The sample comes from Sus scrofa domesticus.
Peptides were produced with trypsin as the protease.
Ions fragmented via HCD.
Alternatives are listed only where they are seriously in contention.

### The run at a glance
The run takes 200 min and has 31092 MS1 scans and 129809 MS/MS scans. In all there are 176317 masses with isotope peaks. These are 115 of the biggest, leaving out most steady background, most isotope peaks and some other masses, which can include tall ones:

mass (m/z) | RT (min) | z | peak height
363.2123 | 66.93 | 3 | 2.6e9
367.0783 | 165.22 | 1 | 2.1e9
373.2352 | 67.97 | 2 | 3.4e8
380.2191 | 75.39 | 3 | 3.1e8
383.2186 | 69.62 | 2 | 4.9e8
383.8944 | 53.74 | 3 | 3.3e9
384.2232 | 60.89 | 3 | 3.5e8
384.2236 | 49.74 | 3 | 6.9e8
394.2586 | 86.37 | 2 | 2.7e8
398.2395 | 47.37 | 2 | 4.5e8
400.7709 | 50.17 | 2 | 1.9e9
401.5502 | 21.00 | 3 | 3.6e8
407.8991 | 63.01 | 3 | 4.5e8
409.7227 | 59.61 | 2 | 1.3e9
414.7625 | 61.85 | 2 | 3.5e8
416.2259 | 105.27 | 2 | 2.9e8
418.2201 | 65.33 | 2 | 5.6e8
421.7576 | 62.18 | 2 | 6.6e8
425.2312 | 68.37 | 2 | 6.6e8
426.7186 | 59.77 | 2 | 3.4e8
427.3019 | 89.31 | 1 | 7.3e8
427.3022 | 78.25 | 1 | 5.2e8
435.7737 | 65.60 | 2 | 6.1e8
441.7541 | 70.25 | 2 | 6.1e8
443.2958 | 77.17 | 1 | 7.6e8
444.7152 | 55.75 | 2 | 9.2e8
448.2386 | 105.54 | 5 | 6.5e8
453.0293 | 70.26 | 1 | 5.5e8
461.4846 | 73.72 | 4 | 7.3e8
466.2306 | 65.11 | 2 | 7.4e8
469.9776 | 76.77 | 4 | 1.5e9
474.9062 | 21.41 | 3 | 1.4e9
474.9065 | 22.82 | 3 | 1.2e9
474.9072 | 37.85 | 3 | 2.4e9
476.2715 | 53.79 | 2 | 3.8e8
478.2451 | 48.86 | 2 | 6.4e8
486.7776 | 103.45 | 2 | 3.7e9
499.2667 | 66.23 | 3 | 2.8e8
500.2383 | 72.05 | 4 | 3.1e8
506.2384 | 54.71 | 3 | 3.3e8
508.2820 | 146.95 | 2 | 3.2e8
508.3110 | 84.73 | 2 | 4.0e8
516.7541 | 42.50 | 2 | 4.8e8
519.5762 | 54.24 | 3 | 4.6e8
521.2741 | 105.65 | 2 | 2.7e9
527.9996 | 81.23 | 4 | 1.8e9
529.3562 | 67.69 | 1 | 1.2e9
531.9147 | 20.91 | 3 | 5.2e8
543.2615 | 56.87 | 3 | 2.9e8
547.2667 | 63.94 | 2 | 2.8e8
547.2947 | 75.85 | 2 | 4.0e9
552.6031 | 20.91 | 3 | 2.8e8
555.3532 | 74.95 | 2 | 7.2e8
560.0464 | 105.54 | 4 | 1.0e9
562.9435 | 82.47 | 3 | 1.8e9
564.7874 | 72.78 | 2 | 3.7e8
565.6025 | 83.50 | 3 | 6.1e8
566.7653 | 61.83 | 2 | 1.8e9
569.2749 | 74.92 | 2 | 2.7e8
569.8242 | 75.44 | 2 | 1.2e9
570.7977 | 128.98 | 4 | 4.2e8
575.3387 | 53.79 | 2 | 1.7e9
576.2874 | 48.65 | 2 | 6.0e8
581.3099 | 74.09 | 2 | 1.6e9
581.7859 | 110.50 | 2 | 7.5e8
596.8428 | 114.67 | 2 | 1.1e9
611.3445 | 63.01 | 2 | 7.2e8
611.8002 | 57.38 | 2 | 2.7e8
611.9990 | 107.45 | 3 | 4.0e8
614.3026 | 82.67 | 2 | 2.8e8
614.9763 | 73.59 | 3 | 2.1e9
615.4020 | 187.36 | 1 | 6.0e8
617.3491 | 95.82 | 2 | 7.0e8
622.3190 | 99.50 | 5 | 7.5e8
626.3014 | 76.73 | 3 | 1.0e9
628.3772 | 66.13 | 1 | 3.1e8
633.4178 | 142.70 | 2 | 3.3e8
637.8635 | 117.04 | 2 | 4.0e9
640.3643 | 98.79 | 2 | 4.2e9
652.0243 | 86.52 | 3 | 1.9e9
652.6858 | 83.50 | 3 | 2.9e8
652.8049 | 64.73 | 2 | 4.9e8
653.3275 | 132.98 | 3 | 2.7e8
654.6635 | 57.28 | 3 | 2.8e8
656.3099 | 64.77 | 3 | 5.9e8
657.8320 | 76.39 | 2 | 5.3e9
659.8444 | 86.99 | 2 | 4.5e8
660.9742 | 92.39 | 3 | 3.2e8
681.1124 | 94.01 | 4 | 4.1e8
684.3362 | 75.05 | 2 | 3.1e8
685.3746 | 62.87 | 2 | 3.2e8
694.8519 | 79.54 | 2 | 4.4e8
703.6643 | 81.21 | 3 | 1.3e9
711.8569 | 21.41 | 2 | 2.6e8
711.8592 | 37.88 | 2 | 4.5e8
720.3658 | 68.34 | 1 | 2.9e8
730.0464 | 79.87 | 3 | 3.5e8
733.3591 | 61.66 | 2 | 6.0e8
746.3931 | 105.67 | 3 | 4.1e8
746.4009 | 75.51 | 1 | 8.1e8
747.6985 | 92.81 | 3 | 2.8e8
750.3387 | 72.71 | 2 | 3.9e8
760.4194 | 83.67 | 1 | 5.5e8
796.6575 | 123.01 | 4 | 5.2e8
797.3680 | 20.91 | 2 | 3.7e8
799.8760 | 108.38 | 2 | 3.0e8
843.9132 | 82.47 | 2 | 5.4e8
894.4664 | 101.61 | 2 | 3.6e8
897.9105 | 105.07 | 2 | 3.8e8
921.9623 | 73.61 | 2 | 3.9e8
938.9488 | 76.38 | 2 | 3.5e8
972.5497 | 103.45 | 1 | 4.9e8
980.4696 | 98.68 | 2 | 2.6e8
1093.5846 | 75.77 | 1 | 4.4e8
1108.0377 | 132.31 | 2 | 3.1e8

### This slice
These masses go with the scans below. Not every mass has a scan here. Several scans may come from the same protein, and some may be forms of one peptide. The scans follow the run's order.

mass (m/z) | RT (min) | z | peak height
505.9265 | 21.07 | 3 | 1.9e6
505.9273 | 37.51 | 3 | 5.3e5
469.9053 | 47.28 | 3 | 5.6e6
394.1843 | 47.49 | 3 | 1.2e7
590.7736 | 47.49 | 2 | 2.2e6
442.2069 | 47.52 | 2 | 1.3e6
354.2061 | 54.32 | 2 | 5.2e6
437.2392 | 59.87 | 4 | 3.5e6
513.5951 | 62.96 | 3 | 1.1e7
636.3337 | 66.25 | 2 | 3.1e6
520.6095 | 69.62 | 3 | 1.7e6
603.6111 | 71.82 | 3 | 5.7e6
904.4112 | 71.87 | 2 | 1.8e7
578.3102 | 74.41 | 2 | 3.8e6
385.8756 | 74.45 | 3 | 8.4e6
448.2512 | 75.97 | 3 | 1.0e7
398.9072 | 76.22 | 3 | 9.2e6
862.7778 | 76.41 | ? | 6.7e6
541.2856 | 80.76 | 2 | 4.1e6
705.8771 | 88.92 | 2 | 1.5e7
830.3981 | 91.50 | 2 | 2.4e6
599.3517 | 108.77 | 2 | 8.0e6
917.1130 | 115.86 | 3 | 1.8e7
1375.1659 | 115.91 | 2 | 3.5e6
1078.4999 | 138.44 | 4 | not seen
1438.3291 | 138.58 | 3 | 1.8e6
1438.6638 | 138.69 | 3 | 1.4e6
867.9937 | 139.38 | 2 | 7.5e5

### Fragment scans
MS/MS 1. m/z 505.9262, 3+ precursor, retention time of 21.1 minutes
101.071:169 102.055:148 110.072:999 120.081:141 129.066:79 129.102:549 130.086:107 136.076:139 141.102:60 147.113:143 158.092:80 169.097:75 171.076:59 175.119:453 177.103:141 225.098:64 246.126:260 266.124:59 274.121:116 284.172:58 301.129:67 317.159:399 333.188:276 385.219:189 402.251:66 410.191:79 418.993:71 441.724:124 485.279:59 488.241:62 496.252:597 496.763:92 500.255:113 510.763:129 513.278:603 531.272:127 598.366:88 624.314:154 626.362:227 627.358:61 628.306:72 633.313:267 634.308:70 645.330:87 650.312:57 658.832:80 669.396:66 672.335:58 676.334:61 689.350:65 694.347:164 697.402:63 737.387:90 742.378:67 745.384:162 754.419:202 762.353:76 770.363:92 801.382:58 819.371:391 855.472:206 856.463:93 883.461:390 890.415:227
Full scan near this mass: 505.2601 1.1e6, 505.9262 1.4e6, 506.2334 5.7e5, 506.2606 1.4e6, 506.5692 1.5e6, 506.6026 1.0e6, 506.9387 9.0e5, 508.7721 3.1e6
Call: RVEQLAGEHYGTR (0.99)
Source protein: UDP-N-acetylglucosamine pyrophosphorylase 1 like 1 (A0A8D1C189)
Interpreted peaks: 101.071 -> imm Q, 102.055 -> imm E, 110.072 -> imm H, 120.081 -> b2-NH3 2+, 129.066 -> int(AG), 136.076 -> imm Y, 158.092 -> y1-NH3, 175.119 -> y1, 301.129 -> int(HY), 317.159 -> y5 2+, 333.188 -> y3, 385.219 -> b3, 410.191 -> y7 2+, 496.252 -> y4, 500.255 -> prec-NH3 3+, 510.763 -> b9 2+, 513.278 -> b4, 598.366 -> a5, 626.362 -> b5, 633.313 -> y5, 697.402 -> b6, 737.387 -> b7-NH3, 754.419 -> b7, 762.353 -> y6, 819.371 -> y7, 855.472 -> a8, 883.461 -> b8, 890.415 -> y8

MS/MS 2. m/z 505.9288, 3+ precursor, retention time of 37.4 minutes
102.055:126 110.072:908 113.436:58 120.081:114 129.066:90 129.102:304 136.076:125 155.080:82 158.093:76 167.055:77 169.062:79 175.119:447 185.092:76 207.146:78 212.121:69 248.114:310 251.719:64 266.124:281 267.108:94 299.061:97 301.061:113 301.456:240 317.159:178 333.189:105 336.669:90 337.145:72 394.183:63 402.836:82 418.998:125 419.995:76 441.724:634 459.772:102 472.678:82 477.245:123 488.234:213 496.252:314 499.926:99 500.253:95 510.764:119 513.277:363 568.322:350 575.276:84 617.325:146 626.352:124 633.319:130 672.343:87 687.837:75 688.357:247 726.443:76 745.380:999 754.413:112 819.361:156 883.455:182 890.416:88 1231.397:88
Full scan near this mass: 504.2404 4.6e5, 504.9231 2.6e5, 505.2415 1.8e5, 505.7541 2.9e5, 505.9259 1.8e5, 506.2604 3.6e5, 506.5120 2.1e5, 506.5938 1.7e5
The same precursor as scan 1, but 16 min later. The peaks in common include scan 1's b9 2+, y1, y3, y4, y5, y5 2+, y7 and y8.
Call: RVEQLAGEHYGTR (0.99)
Source protein: UDP-N-acetylglucosamine pyrophosphorylase 1 like 1 (A0A8D1C189)
Interpreted peaks: 102.055 -> imm E, 110.072 -> imm H, 120.081 -> b2-NH3 2+, 136.076 -> imm Y, 158.093 -> y1-NH3, 175.119 -> y1, 317.159 -> y5 2+, 333.189 -> y3, 496.252 -> y4, 499.926 -> prec-H2O 3+, 500.253 -> prec-NH3 3+, 510.764 -> b9 2+, 513.277 -> b4, 626.352 -> b5, 633.319 -> y5, 754.413 -> b7, 819.361 -> y7, 883.455 -> b8, 890.416 -> y8

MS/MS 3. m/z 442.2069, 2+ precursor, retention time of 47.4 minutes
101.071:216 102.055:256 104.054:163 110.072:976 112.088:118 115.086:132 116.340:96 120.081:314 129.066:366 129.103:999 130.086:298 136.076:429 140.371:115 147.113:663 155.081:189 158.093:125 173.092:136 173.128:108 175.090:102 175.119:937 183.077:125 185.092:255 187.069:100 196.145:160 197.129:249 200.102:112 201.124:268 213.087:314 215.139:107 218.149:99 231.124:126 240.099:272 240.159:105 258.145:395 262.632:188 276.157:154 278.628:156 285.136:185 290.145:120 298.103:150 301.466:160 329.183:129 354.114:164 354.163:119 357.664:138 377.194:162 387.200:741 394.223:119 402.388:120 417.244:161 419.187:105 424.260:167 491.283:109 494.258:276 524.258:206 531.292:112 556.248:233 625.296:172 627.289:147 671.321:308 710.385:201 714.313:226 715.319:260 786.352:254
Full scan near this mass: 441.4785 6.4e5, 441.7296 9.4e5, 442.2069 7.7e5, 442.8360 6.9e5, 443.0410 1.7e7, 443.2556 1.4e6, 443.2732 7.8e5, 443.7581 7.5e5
Call: PDFHPDR (0.99)
Source protein: Filamin A, alpha (FLNA, A0A0B8RSX6)
Interpreted peaks: 110.072 -> imm H, 112.088 -> imm R-NH3, 120.081 -> imm F, 158.093 -> y1-NH3, 175.119 -> y1, 185.092 -> a2, 213.087 -> b2, 262.632 -> y4 2+, 290.145 -> y2, 387.200 -> y3, 524.258 -> y4, 671.321 -> y5, 786.352 -> y6

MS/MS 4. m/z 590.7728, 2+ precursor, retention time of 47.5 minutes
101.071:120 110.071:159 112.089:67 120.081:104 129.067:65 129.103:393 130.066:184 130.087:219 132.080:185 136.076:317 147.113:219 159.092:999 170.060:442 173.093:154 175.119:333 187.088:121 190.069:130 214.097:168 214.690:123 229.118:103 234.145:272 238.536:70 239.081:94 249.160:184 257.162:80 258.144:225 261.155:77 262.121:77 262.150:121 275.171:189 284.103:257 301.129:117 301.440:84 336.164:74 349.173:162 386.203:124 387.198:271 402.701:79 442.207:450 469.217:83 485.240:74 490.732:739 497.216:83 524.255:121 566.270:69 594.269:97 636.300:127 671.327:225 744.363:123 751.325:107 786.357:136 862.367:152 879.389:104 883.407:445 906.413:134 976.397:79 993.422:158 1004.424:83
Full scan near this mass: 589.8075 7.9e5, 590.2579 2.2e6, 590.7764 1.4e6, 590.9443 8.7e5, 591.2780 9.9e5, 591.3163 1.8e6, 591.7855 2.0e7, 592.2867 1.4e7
Against scan 3, the neutral mass is about 297.13 Da heavier. The two peak together, so the shorter may have broken off the longer in the ion source. The peaks in common include that scan's y1, y3, y4, y5 and y6.
Call: EAPPDFHPDR (0.99)
Source protein: Filamin A, alpha (FLNA, A0A0B8RSX6)
Interpreted peaks: 110.071 -> imm H, 120.081 -> imm F, 173.093 -> a2, 175.119 -> y1, 336.164 -> y5 2+, 387.198 -> y3, 442.207 -> y7 2+, 490.732 -> y8 2+, 497.216 -> int(PDFH), 524.255 -> y4, 594.269 -> int(PPDFH), 671.327 -> y5, 786.357 -> y6, 883.407 -> y7

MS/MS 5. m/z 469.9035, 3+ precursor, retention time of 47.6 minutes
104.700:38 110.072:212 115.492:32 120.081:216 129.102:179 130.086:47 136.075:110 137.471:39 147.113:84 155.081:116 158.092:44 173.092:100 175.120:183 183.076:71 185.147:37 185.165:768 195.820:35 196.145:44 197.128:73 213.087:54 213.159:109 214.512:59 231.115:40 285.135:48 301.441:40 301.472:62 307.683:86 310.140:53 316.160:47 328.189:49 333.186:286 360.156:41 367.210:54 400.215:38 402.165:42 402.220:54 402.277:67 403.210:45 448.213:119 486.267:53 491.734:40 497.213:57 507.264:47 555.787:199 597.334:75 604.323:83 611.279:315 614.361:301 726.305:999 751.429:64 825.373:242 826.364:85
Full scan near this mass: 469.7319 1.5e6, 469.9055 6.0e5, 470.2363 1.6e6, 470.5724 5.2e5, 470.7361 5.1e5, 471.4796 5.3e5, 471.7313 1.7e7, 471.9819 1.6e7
Relative to scan 4, the neutral mass is about 227.16 Da heavier. Moved by the same mass, divided by the ion's charge: that scan's y1 to 402.277 (y3 here), y3 to 614.361 (y5 here), y4 to 751.429 (y6 here), y7 2+ to 555.787 (y9 2+ here), y8 2+ to 604.323 (y10 2+ here).
Call: EAPPDFHPDRVK (0.99)
Source protein: Filamin A, alpha (FLNA, A0A0B8RSX6)
Interpreted peaks: 110.072 -> imm H, 120.081 -> imm F, 129.102 -> y1-H2O, 130.086 -> y1-NH3, 147.113 -> y1, 173.092 -> a2, 183.076 -> b2-H2O, 307.683 -> y5 2+, 310.140 -> int(PPD), 360.156 -> int(PDF), 367.210 -> y6-H2O 2+, 402.277 -> y3, 403.210 -> y10 3+, 497.213 -> int(PDFH), 507.264 -> y8 2+, 555.787 -> y9 2+, 597.334 -> y5-NH3, 604.323 -> y10 2+, 614.361 -> y5, 751.429 -> y6
Probable co-eluting peptide: LVDYDSAR, 2+, precursor 469.73. Ions: 175.120 -> y1, 213.159 -> b2, 328.189 -> b3, 333.186 -> y3, 448.213 -> y4, 611.279 -> y5, 726.305 -> y6, 825.373 -> y7

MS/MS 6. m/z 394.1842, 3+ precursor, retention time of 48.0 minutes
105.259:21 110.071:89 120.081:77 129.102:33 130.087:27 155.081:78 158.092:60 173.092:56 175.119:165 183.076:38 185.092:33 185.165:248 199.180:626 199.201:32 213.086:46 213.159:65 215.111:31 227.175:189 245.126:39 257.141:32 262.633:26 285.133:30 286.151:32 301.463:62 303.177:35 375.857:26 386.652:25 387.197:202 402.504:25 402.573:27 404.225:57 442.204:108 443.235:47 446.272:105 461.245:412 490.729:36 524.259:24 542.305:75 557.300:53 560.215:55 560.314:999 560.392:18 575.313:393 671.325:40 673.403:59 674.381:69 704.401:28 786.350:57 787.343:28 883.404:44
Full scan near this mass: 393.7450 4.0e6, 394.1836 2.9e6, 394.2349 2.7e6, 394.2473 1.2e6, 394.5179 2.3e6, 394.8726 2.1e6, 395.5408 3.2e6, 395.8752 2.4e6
The same neutral mass as scan 4, in a different charge state and at about the same time. Recurring here: scan 4's y1, y3, y4, y5, y6, y7, y7 2+ and y8 2+.
Call: EAPPDFHPDR (0.99)
Source protein: Filamin A, alpha (FLNA, A0A0B8RSX6)
Interpreted peaks: 110.071 -> imm H, 120.081 -> imm F, 158.092 -> y1-NH3, 173.092 -> a2, 175.119 -> y1, 183.076 -> b2-H2O, 262.633 -> y4 2+, 387.197 -> y3, 442.204 -> y7 2+, 490.729 -> y8 2+, 524.259 -> y4, 671.325 -> y5, 786.350 -> y6, 883.404 -> y7

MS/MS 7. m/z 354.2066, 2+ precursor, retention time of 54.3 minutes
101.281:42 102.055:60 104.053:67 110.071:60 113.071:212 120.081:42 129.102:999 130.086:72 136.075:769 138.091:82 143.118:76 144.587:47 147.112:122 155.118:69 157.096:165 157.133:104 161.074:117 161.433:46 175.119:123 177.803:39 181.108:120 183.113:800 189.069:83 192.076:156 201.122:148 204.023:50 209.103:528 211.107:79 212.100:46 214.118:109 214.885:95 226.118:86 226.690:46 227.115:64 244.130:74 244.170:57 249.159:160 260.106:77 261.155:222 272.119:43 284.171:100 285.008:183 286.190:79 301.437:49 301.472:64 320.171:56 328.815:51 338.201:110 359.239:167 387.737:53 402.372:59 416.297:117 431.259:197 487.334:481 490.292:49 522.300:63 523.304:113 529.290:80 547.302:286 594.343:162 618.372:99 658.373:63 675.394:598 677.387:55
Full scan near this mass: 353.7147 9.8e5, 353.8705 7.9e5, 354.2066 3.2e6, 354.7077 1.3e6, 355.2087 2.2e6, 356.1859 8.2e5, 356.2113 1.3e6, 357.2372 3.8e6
Call: no confident match

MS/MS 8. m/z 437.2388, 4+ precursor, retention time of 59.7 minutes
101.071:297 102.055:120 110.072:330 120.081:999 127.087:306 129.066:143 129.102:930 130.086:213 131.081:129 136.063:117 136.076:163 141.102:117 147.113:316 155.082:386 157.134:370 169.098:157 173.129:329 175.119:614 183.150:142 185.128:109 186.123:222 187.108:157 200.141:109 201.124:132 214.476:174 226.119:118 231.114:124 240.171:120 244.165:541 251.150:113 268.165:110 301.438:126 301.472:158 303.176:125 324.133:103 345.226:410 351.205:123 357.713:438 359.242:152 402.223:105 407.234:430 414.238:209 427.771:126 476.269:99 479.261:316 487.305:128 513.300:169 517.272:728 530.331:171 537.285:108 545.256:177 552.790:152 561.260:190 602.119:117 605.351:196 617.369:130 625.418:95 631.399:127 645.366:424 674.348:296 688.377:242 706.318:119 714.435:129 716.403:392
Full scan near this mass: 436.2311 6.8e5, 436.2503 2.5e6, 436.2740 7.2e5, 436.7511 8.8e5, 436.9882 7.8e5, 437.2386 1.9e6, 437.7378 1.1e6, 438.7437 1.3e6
Call: GKLDVQFSGPAKGDAVR with an M+1 precursor (0.99)
Source protein: Filamin A, alpha (FLNA, A0A0B8RSX6)
Interpreted peaks: 101.071 -> imm Q, 120.081 -> imm F, 141.102 -> b3-H2O 2+, 169.098 -> b2-NH3, 175.119 -> y1, 186.123 -> b2, 226.119 -> int(GPA), 345.226 -> y3, 407.234 -> y8 2+, 414.238 -> b4, 479.261 -> y10 2+, 513.300 -> b5, 517.272 -> y5, 552.790 -> y11 2+, 645.366 -> y6, 716.403 -> y7

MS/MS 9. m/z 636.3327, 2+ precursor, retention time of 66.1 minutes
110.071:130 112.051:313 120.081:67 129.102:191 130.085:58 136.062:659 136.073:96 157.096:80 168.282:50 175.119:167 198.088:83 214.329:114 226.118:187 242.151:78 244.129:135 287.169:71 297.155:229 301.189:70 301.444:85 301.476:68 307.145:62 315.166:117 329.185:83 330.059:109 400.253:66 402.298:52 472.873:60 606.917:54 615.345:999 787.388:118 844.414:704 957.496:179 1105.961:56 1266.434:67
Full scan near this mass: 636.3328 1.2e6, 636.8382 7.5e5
Call: VGSAIGGDPETLR (0.99)
Source protein: UDP-N-acetylglucosamine pyrophosphorylase 1 like 1 (A0A8D1C189)
Interpreted peaks: 129.102 -> a2, 157.096 -> b2, 175.119 -> y1, 226.118 -> b3-H2O, 242.151 -> int(AIG), 244.129 -> b3, 287.169 -> a4, 297.155 -> b4-H2O, 315.166 -> b4, 615.345 -> y5, 787.388 -> y7, 844.414 -> y8, 957.496 -> y9

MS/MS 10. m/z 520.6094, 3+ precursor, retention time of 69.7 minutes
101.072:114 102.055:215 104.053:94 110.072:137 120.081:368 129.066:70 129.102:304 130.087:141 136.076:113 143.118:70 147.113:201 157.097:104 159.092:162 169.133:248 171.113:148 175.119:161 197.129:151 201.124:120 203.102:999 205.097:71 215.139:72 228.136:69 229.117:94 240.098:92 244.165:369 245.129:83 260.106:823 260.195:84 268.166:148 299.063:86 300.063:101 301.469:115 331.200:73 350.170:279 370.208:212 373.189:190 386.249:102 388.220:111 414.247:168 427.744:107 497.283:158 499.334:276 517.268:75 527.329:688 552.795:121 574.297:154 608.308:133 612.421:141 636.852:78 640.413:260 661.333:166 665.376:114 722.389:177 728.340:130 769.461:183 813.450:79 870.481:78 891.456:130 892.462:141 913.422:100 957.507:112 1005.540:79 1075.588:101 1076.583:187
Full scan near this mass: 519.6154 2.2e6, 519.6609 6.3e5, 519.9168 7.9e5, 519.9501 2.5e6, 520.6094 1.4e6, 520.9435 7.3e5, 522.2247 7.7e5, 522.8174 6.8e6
Call: LDVQFSGPAKGDAVR (0.90)
Source protein: Filamin A, alpha (FLNA, A0A0B8RSX6)
Interpreted peaks: 101.072 -> imm Q, 120.081 -> imm F, 175.119 -> y1, 201.124 -> a2, 229.117 -> b2, 517.268 -> y5, 552.795 -> y11 2+, 608.308 -> b12 2+, 813.450 -> y8, 870.481 -> y9, 957.507 -> y10

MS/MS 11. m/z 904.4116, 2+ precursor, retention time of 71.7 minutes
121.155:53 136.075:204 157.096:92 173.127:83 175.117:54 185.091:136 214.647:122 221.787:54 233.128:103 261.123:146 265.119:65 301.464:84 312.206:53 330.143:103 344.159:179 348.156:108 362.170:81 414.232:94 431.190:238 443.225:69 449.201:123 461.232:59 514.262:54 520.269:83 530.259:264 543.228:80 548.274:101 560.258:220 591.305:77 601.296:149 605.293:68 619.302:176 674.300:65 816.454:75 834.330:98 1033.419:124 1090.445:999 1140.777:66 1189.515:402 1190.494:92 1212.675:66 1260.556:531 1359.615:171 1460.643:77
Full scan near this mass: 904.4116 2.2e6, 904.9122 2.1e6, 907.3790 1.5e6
Call: SPYTVAVGQAC(+57.02)NPGAC(+57.02)R (0.99)
Source protein: Filamin A, alpha (FLNA, A0A0B8RSX6)
Interpreted peaks: 136.075 -> imm Y, 157.096 -> a2, 175.117 -> y1, 185.091 -> b2, 233.128 -> int(PY-CO), 261.123 -> int(PY), 265.119 -> int(YT), 330.143 -> b3-H2O, 344.159 -> int(PYT-H2O), 348.156 -> b3, 362.170 -> int(PYT), 431.190 -> b4-H2O, 449.201 -> b4, 530.259 -> b5-H2O, 543.228 -> y5-NH3, 548.274 -> b5, 560.258 -> y5, 601.296 -> b6-H2O, 619.302 -> b6, 674.300 -> y6, 834.330 -> y7, 1033.419 -> y9, 1090.445 -> y10, 1189.515 -> y11, 1260.556 -> y12, 1359.615 -> y13

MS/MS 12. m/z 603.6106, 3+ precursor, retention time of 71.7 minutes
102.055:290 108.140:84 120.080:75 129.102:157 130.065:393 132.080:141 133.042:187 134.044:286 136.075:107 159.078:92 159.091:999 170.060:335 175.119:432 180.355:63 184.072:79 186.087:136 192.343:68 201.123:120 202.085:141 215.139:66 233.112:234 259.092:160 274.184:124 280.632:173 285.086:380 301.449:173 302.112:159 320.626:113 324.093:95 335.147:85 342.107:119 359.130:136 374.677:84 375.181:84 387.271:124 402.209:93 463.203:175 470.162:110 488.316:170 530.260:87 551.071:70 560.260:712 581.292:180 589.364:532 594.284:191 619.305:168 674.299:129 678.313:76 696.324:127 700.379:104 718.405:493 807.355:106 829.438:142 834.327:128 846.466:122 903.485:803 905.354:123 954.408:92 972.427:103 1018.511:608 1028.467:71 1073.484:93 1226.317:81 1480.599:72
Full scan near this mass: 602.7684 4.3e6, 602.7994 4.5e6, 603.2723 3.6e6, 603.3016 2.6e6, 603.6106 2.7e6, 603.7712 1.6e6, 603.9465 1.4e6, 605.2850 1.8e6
Call: SPYTVAVGQAC(+57.02)NPGAC(+57.02)R with an M+1 precursor (0.98)
Source protein: Filamin A, alpha (FLNA, A0A0B8RSX6)
Interpreted peaks: 133.042 -> imm C(cam), 136.075 -> imm Y, 175.119 -> y1, 280.632 -> y5 2+, 335.147 -> y2, 463.203 -> y4, 530.260 -> b5-H2O, 560.260 -> y5, 619.305 -> b6, 674.299 -> y6, 834.327 -> y7

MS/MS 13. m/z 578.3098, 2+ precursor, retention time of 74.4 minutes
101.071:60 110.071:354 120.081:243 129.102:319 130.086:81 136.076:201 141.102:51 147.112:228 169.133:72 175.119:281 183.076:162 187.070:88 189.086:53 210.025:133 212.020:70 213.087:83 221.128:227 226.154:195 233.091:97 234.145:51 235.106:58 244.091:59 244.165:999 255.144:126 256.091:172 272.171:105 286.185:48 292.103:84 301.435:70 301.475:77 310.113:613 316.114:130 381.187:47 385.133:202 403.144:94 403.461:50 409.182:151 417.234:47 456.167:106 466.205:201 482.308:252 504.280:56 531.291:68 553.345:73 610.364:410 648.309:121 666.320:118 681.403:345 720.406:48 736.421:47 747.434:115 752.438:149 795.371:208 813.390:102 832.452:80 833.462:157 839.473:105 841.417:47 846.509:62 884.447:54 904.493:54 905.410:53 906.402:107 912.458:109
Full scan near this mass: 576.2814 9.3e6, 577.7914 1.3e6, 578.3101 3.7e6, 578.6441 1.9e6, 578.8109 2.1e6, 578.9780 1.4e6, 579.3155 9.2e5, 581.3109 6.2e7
Call: N(+0.98)GHVGISFVPK (0.98)
Source protein: Filamin A, alpha (FLNA, A0A0B8RSX6)
Interpreted peaks: 110.071 -> imm H, 120.081 -> imm F, 129.102 -> y1-H2O, 130.086 -> y1-NH3, 147.112 -> y1, 226.154 -> y2-H2O, 235.106 -> int(SF), 244.165 -> y2, 292.103 -> b3-H2O, 310.113 -> b3, 381.187 -> a4, 409.182 -> b4, 466.205 -> b5, 648.309 -> b7-H2O, 666.320 -> b7, 747.434 -> y7, 795.371 -> b8-H2O, 813.390 -> b8, 846.509 -> y8, 912.458 -> b9

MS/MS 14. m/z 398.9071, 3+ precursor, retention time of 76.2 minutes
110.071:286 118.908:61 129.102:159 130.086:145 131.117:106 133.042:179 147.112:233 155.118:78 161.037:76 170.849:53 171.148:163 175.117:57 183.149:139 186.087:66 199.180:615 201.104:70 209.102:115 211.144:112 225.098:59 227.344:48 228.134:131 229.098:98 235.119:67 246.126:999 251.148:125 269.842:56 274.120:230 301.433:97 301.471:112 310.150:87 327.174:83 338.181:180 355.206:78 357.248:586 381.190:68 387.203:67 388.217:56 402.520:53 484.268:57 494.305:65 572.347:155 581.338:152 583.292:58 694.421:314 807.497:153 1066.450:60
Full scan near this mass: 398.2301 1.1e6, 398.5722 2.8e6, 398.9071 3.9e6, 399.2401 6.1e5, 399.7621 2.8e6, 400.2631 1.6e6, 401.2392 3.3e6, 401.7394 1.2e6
Call: not identified

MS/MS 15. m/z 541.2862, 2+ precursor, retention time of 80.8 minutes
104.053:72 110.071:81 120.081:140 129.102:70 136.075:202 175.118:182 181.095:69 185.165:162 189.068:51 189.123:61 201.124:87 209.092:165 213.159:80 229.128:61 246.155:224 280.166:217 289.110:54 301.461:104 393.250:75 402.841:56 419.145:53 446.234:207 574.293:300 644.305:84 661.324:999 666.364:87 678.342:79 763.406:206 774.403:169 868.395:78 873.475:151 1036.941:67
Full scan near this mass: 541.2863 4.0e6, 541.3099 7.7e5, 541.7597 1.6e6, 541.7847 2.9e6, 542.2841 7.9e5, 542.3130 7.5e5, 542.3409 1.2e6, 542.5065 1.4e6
Call: (-17.03)-QPVLSQAEAR (0.99)
Source protein: Proteasome subunit beta (A0A480NC04)
Interpreted peaks: 175.118 -> y1, 181.095 -> a2, 185.165 -> int(VL-CO), 201.124 -> int(LS), 209.092 -> b2, 213.159 -> int(VL), 229.128 -> y2-NH3, 246.155 -> y2, 280.166 -> a3, 446.234 -> y4, 574.293 -> y5, 661.324 -> y6, 774.403 -> y7, 873.475 -> y8

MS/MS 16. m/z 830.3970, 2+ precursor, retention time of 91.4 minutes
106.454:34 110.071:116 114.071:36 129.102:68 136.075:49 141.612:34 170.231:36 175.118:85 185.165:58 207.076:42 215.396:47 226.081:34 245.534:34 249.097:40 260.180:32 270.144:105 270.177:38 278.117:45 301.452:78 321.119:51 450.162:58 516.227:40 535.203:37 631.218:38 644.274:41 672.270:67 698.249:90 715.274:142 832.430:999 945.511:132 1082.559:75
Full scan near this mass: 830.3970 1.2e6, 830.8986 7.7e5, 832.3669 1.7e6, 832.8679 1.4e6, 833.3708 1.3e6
Call: (+43.01)-YNEQHIPGSPFTAR (0.85)
Source protein: Filamin A, alpha (FLNA, A0A0B8RSX6)
Interpreted peaks: 110.071 -> imm H, 136.075 -> imm Y, 175.118 -> y1, 207.076 -> b1, 321.119 -> b2, 450.162 -> b3, 698.249 -> b5-NH3, 715.274 -> b5, 832.430 -> y8, 945.511 -> y9, 1082.559 -> y10

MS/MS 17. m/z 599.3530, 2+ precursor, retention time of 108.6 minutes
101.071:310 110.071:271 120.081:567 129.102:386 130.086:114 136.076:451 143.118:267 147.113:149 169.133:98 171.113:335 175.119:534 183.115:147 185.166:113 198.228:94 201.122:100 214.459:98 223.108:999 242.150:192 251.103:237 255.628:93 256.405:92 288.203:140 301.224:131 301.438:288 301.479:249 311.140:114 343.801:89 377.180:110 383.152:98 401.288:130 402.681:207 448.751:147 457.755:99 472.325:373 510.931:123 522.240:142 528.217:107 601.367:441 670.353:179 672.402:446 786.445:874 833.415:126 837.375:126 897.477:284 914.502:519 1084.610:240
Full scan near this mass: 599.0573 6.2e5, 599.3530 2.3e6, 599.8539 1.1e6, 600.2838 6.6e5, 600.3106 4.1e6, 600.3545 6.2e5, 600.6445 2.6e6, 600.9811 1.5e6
Call: LGLQNAEALLR (0.99)
Source protein: RNA-binding protein RO60 (TROVE2, A0A0B8RVE7)
Interpreted peaks: 101.071 -> imm Q, 143.118 -> a2, 171.113 -> b2, 175.119 -> y1, 242.150 -> int(LQ), 288.203 -> y2, 401.288 -> y3, 448.751 -> y8-H2O 2+, 457.755 -> y8 2+, 472.325 -> y4, 601.367 -> y5, 672.402 -> y6, 786.445 -> y7, 897.477 -> y8-NH3, 914.502 -> y8, 1084.610 -> y10

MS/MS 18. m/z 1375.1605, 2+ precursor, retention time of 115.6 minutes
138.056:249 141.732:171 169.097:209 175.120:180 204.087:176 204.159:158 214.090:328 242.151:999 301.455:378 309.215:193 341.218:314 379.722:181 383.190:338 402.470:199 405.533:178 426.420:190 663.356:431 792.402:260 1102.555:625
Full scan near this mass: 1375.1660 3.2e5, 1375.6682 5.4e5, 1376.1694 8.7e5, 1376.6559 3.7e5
Call: LQVEPAVDTSGVQC(+57.02)YGPGVEGQGVFR (0.60)
Source protein: Filamin A, alpha (FLNA, A0A0B8RSX6), if the peptide is right
Interpreted peaks: 169.097 -> int(PA), 175.120 -> y1, 242.151 -> b2, 341.218 -> b3, 383.190 -> int(PAVD), 663.356 -> y6, 792.402 -> y7, 1102.555 -> y11

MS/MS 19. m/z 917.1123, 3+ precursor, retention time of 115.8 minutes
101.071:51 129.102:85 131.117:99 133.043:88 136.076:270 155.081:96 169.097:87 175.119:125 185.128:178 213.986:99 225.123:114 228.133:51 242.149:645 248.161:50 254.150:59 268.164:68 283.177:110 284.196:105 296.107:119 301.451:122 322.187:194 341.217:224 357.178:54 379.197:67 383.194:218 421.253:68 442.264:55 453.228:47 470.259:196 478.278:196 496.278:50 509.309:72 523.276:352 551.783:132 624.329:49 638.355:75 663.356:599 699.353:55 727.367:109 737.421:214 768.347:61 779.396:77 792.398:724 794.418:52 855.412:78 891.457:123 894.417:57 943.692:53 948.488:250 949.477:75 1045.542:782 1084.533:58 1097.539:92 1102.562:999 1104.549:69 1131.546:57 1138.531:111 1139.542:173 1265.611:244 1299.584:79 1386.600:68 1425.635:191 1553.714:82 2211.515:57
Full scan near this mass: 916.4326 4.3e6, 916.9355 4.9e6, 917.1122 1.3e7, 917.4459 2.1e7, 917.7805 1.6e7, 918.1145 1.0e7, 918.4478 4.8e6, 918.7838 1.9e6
Call: LQVEPAVDTSGVQC(+57.02)YGPGVEGQGVFR (0.99)
Source protein: Filamin A, alpha (FLNA, A0A0B8RSX6)
Interpreted peaks: 101.071 -> imm Q, 133.043 -> imm C(cam), 136.076 -> imm Y, 155.081 -> int(GP), 169.097 -> int(PA), 175.119 -> y1, 225.123 -> b2-NH3, 228.133 -> int(QV), 242.149 -> b2, 254.150 -> int(PGV), 268.164 -> int(PAV), 322.187 -> y2, 341.217 -> b3, 357.178 -> int(QVE), 383.194 -> int(PAVD), 421.253 -> y3, 442.264 -> a4, 453.228 -> b4-NH3, 470.259 -> b4, 478.278 -> y4, 523.276 -> y10 2+, 551.783 -> y11 2+, 638.355 -> b6, 663.356 -> y6, 737.421 -> b7, 768.347 -> y14-H2O 2+, 792.398 -> y7, 855.412 -> y16 2+, 891.457 -> y8, 948.488 -> y9, 1045.542 -> y10, 1084.533 -> y11-H2O, 1097.539 -> b11, 1102.562 -> y11, 1131.546 -> y22-H2O 2+, 1265.611 -> y12, 1425.635 -> y13, 1553.714 -> y14

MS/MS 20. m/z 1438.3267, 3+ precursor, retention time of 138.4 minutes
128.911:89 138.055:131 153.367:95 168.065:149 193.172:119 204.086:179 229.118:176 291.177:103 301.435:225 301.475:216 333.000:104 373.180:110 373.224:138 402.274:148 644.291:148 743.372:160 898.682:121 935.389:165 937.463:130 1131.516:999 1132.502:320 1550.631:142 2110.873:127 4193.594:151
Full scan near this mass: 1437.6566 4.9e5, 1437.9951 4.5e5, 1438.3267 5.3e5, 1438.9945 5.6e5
Call: VEYTPYEEGLHSVDVTYDGSPVPSSPFQVPVTEGC(+57.02)DPTR with an M+2 precursor (0.55)
Source protein: Filamin A, alpha (FLNA, A0A0B8RSX6), if the peptide is right
Interpreted peaks: 229.118 -> b2, 373.224 -> y3, 935.389 -> y8, 1131.516 -> y10

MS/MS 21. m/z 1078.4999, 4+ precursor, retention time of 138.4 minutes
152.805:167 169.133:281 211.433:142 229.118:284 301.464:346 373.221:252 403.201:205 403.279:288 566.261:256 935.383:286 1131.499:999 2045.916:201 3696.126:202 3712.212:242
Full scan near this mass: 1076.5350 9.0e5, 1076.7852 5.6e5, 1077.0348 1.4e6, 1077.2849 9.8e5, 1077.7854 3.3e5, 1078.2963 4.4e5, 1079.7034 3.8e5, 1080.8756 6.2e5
Call: VEYTPYEEGLHSVDVTYDGSPVPSSPFQVPVTEGC(+57.02)DPTR (0.60)
Source protein: Filamin A, alpha (FLNA, A0A0B8RSX6), if the peptide is right
Interpreted peaks: 229.118 -> b2, 373.221 -> y3, 566.261 -> y10 2+, 935.383 -> y8, 1131.499 -> y10

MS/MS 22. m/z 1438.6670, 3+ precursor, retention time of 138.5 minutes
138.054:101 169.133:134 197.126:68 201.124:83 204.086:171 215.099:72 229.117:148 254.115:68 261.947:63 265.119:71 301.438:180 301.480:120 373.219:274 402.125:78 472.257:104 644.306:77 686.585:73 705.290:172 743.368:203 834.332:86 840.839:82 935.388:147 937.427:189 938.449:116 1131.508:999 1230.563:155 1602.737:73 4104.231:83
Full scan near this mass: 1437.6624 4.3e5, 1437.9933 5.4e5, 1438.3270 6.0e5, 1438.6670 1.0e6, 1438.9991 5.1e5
Call: VEYTPYEEGLHSVDVTYDGSPVPSSPFQVPVTEGC(+57.02)DPTR with an M+3 precursor (0.60)
Source protein: Filamin A, alpha (FLNA, A0A0B8RSX6), if the peptide is right
Interpreted peaks: 169.133 -> int(PV-CO), 197.126 -> int(PV), 201.124 -> a2, 215.099 -> int(VD), 229.117 -> b2, 373.219 -> y3, 705.290 -> y6, 834.332 -> y7, 935.388 -> y8, 937.427 -> y17 2+, 1131.508 -> y10, 1230.563 -> y11, 1602.737 -> y14

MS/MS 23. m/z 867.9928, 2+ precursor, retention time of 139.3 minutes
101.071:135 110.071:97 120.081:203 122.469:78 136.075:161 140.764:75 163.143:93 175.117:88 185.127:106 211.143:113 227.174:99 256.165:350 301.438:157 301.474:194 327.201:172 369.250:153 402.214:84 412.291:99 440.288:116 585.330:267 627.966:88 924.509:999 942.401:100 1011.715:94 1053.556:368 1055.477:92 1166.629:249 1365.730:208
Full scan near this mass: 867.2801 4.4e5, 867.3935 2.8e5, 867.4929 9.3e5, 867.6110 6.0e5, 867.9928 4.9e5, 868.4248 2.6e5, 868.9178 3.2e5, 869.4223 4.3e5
Call: AALLAQLEPLEPEALR with an M+1 precursor (0.99)
Source protein: UDP-N-acetylglucosamine pyrophosphorylase 1 like 1 (A0A8D1C189)
Interpreted peaks: 101.071 -> imm Q, 175.117 -> y1, 185.127 -> int(AL), 211.143 -> int(PL), 227.174 -> int(LL), 256.165 -> b3, 369.250 -> b4, 412.291 -> a5, 440.288 -> b5, 585.330 -> y5, 924.509 -> y8, 1053.556 -> y9, 1166.629 -> y10, 1365.730 -> y12

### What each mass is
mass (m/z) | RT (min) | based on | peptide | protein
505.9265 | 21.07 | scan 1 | RVEQLAGEHYGTR | UDP-N-acetylglucosamine pyrophosphorylase 1 like 1 (A0A8D1C189)
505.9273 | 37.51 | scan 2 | RVEQLAGEHYGTR | UDP-N-acetylglucosamine pyrophosphorylase 1 like 1 (A0A8D1C189)
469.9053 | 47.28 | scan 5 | EAPPDFHPDRVK | FLNA
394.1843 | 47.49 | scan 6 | EAPPDFHPDR | FLNA
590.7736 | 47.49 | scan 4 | EAPPDFHPDR | FLNA
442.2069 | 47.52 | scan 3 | PDFHPDR | FLNA
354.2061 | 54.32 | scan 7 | no label | -
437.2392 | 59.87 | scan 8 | GKLDVQFSGPAKGDAVR with an M+1 precursor | FLNA
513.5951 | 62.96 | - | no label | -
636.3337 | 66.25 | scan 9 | VGSAIGGDPETLR | UDP-N-acetylglucosamine pyrophosphorylase 1 like 1 (A0A8D1C189)
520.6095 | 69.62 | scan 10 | LDVQFSGPAKGDAVR | FLNA
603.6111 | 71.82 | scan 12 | SPYTVAVGQAC(+57.02)NPGAC(+57.02)R with an M+1 precursor | FLNA
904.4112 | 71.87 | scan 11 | SPYTVAVGQAC(+57.02)NPGAC(+57.02)R | FLNA
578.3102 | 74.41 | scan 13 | N(+0.98)GHVGISFVPK | FLNA
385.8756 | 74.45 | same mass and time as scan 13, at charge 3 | N(+0.98)GHVGISFVPK | FLNA
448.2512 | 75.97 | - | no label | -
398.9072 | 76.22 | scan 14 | no label | -
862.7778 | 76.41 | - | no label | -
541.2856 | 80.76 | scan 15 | (-17.03)-QPVLSQAEAR | Proteasome subunit beta (A0A480NC04)
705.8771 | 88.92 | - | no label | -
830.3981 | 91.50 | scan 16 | (+43.01)-YNEQHIPGSPFTAR | FLNA
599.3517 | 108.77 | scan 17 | LGLQNAEALLR | TROVE2
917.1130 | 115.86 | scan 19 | LQVEPAVDTSGVQC(+57.02)YGPGVEGQGVFR | FLNA
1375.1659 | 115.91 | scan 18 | LQVEPAVDTSGVQC(+57.02)YGPGVEGQGVFR (uncertain) | FLNA, if the peptide is right
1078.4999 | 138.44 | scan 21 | VEYTPYEEGLHSVDVTYDGSPVPSSPFQVPVTEGC(+57.02)DPTR (uncertain) | FLNA, if the peptide is right
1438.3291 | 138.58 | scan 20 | VEYTPYEEGLHSVDVTYDGSPVPSSPFQVPVTEGC(+57.02)DPTR with an M+2 precursor (uncertain) | FLNA, if the peptide is right
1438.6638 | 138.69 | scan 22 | VEYTPYEEGLHSVDVTYDGSPVPSSPFQVPVTEGC(+57.02)DPTR with an M+3 precursor (uncertain) | FLNA, if the peptide is right
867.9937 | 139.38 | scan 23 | AALLAQLEPLEPEALR with an M+1 precursor | UDP-N-acetylglucosamine pyrophosphorylase 1 like 1 (A0A8D1C189)

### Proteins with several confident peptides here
- Scans 1, 2, 9 and 23: 3 peptides of UDP-N-acetylglucosamine pyrophosphorylase 1 like 1 (A0A8D1C189). These scans cover residues 32-47, 79-91 and 148-160 of its 587 residues.
- Scans 3, 4, 5, 6, 8, 10, 11, 12, 13, 16 and 19: 9 peptides of Filamin A, alpha (FLNA, A0A0B8RSX6). These scans cover residues 468-484, 665-676, 905-921, 1247-1272, 1930-1943 and 1996-2006 of its 2639 residues. Scans 18, 20, 21 and 22 may belong here too.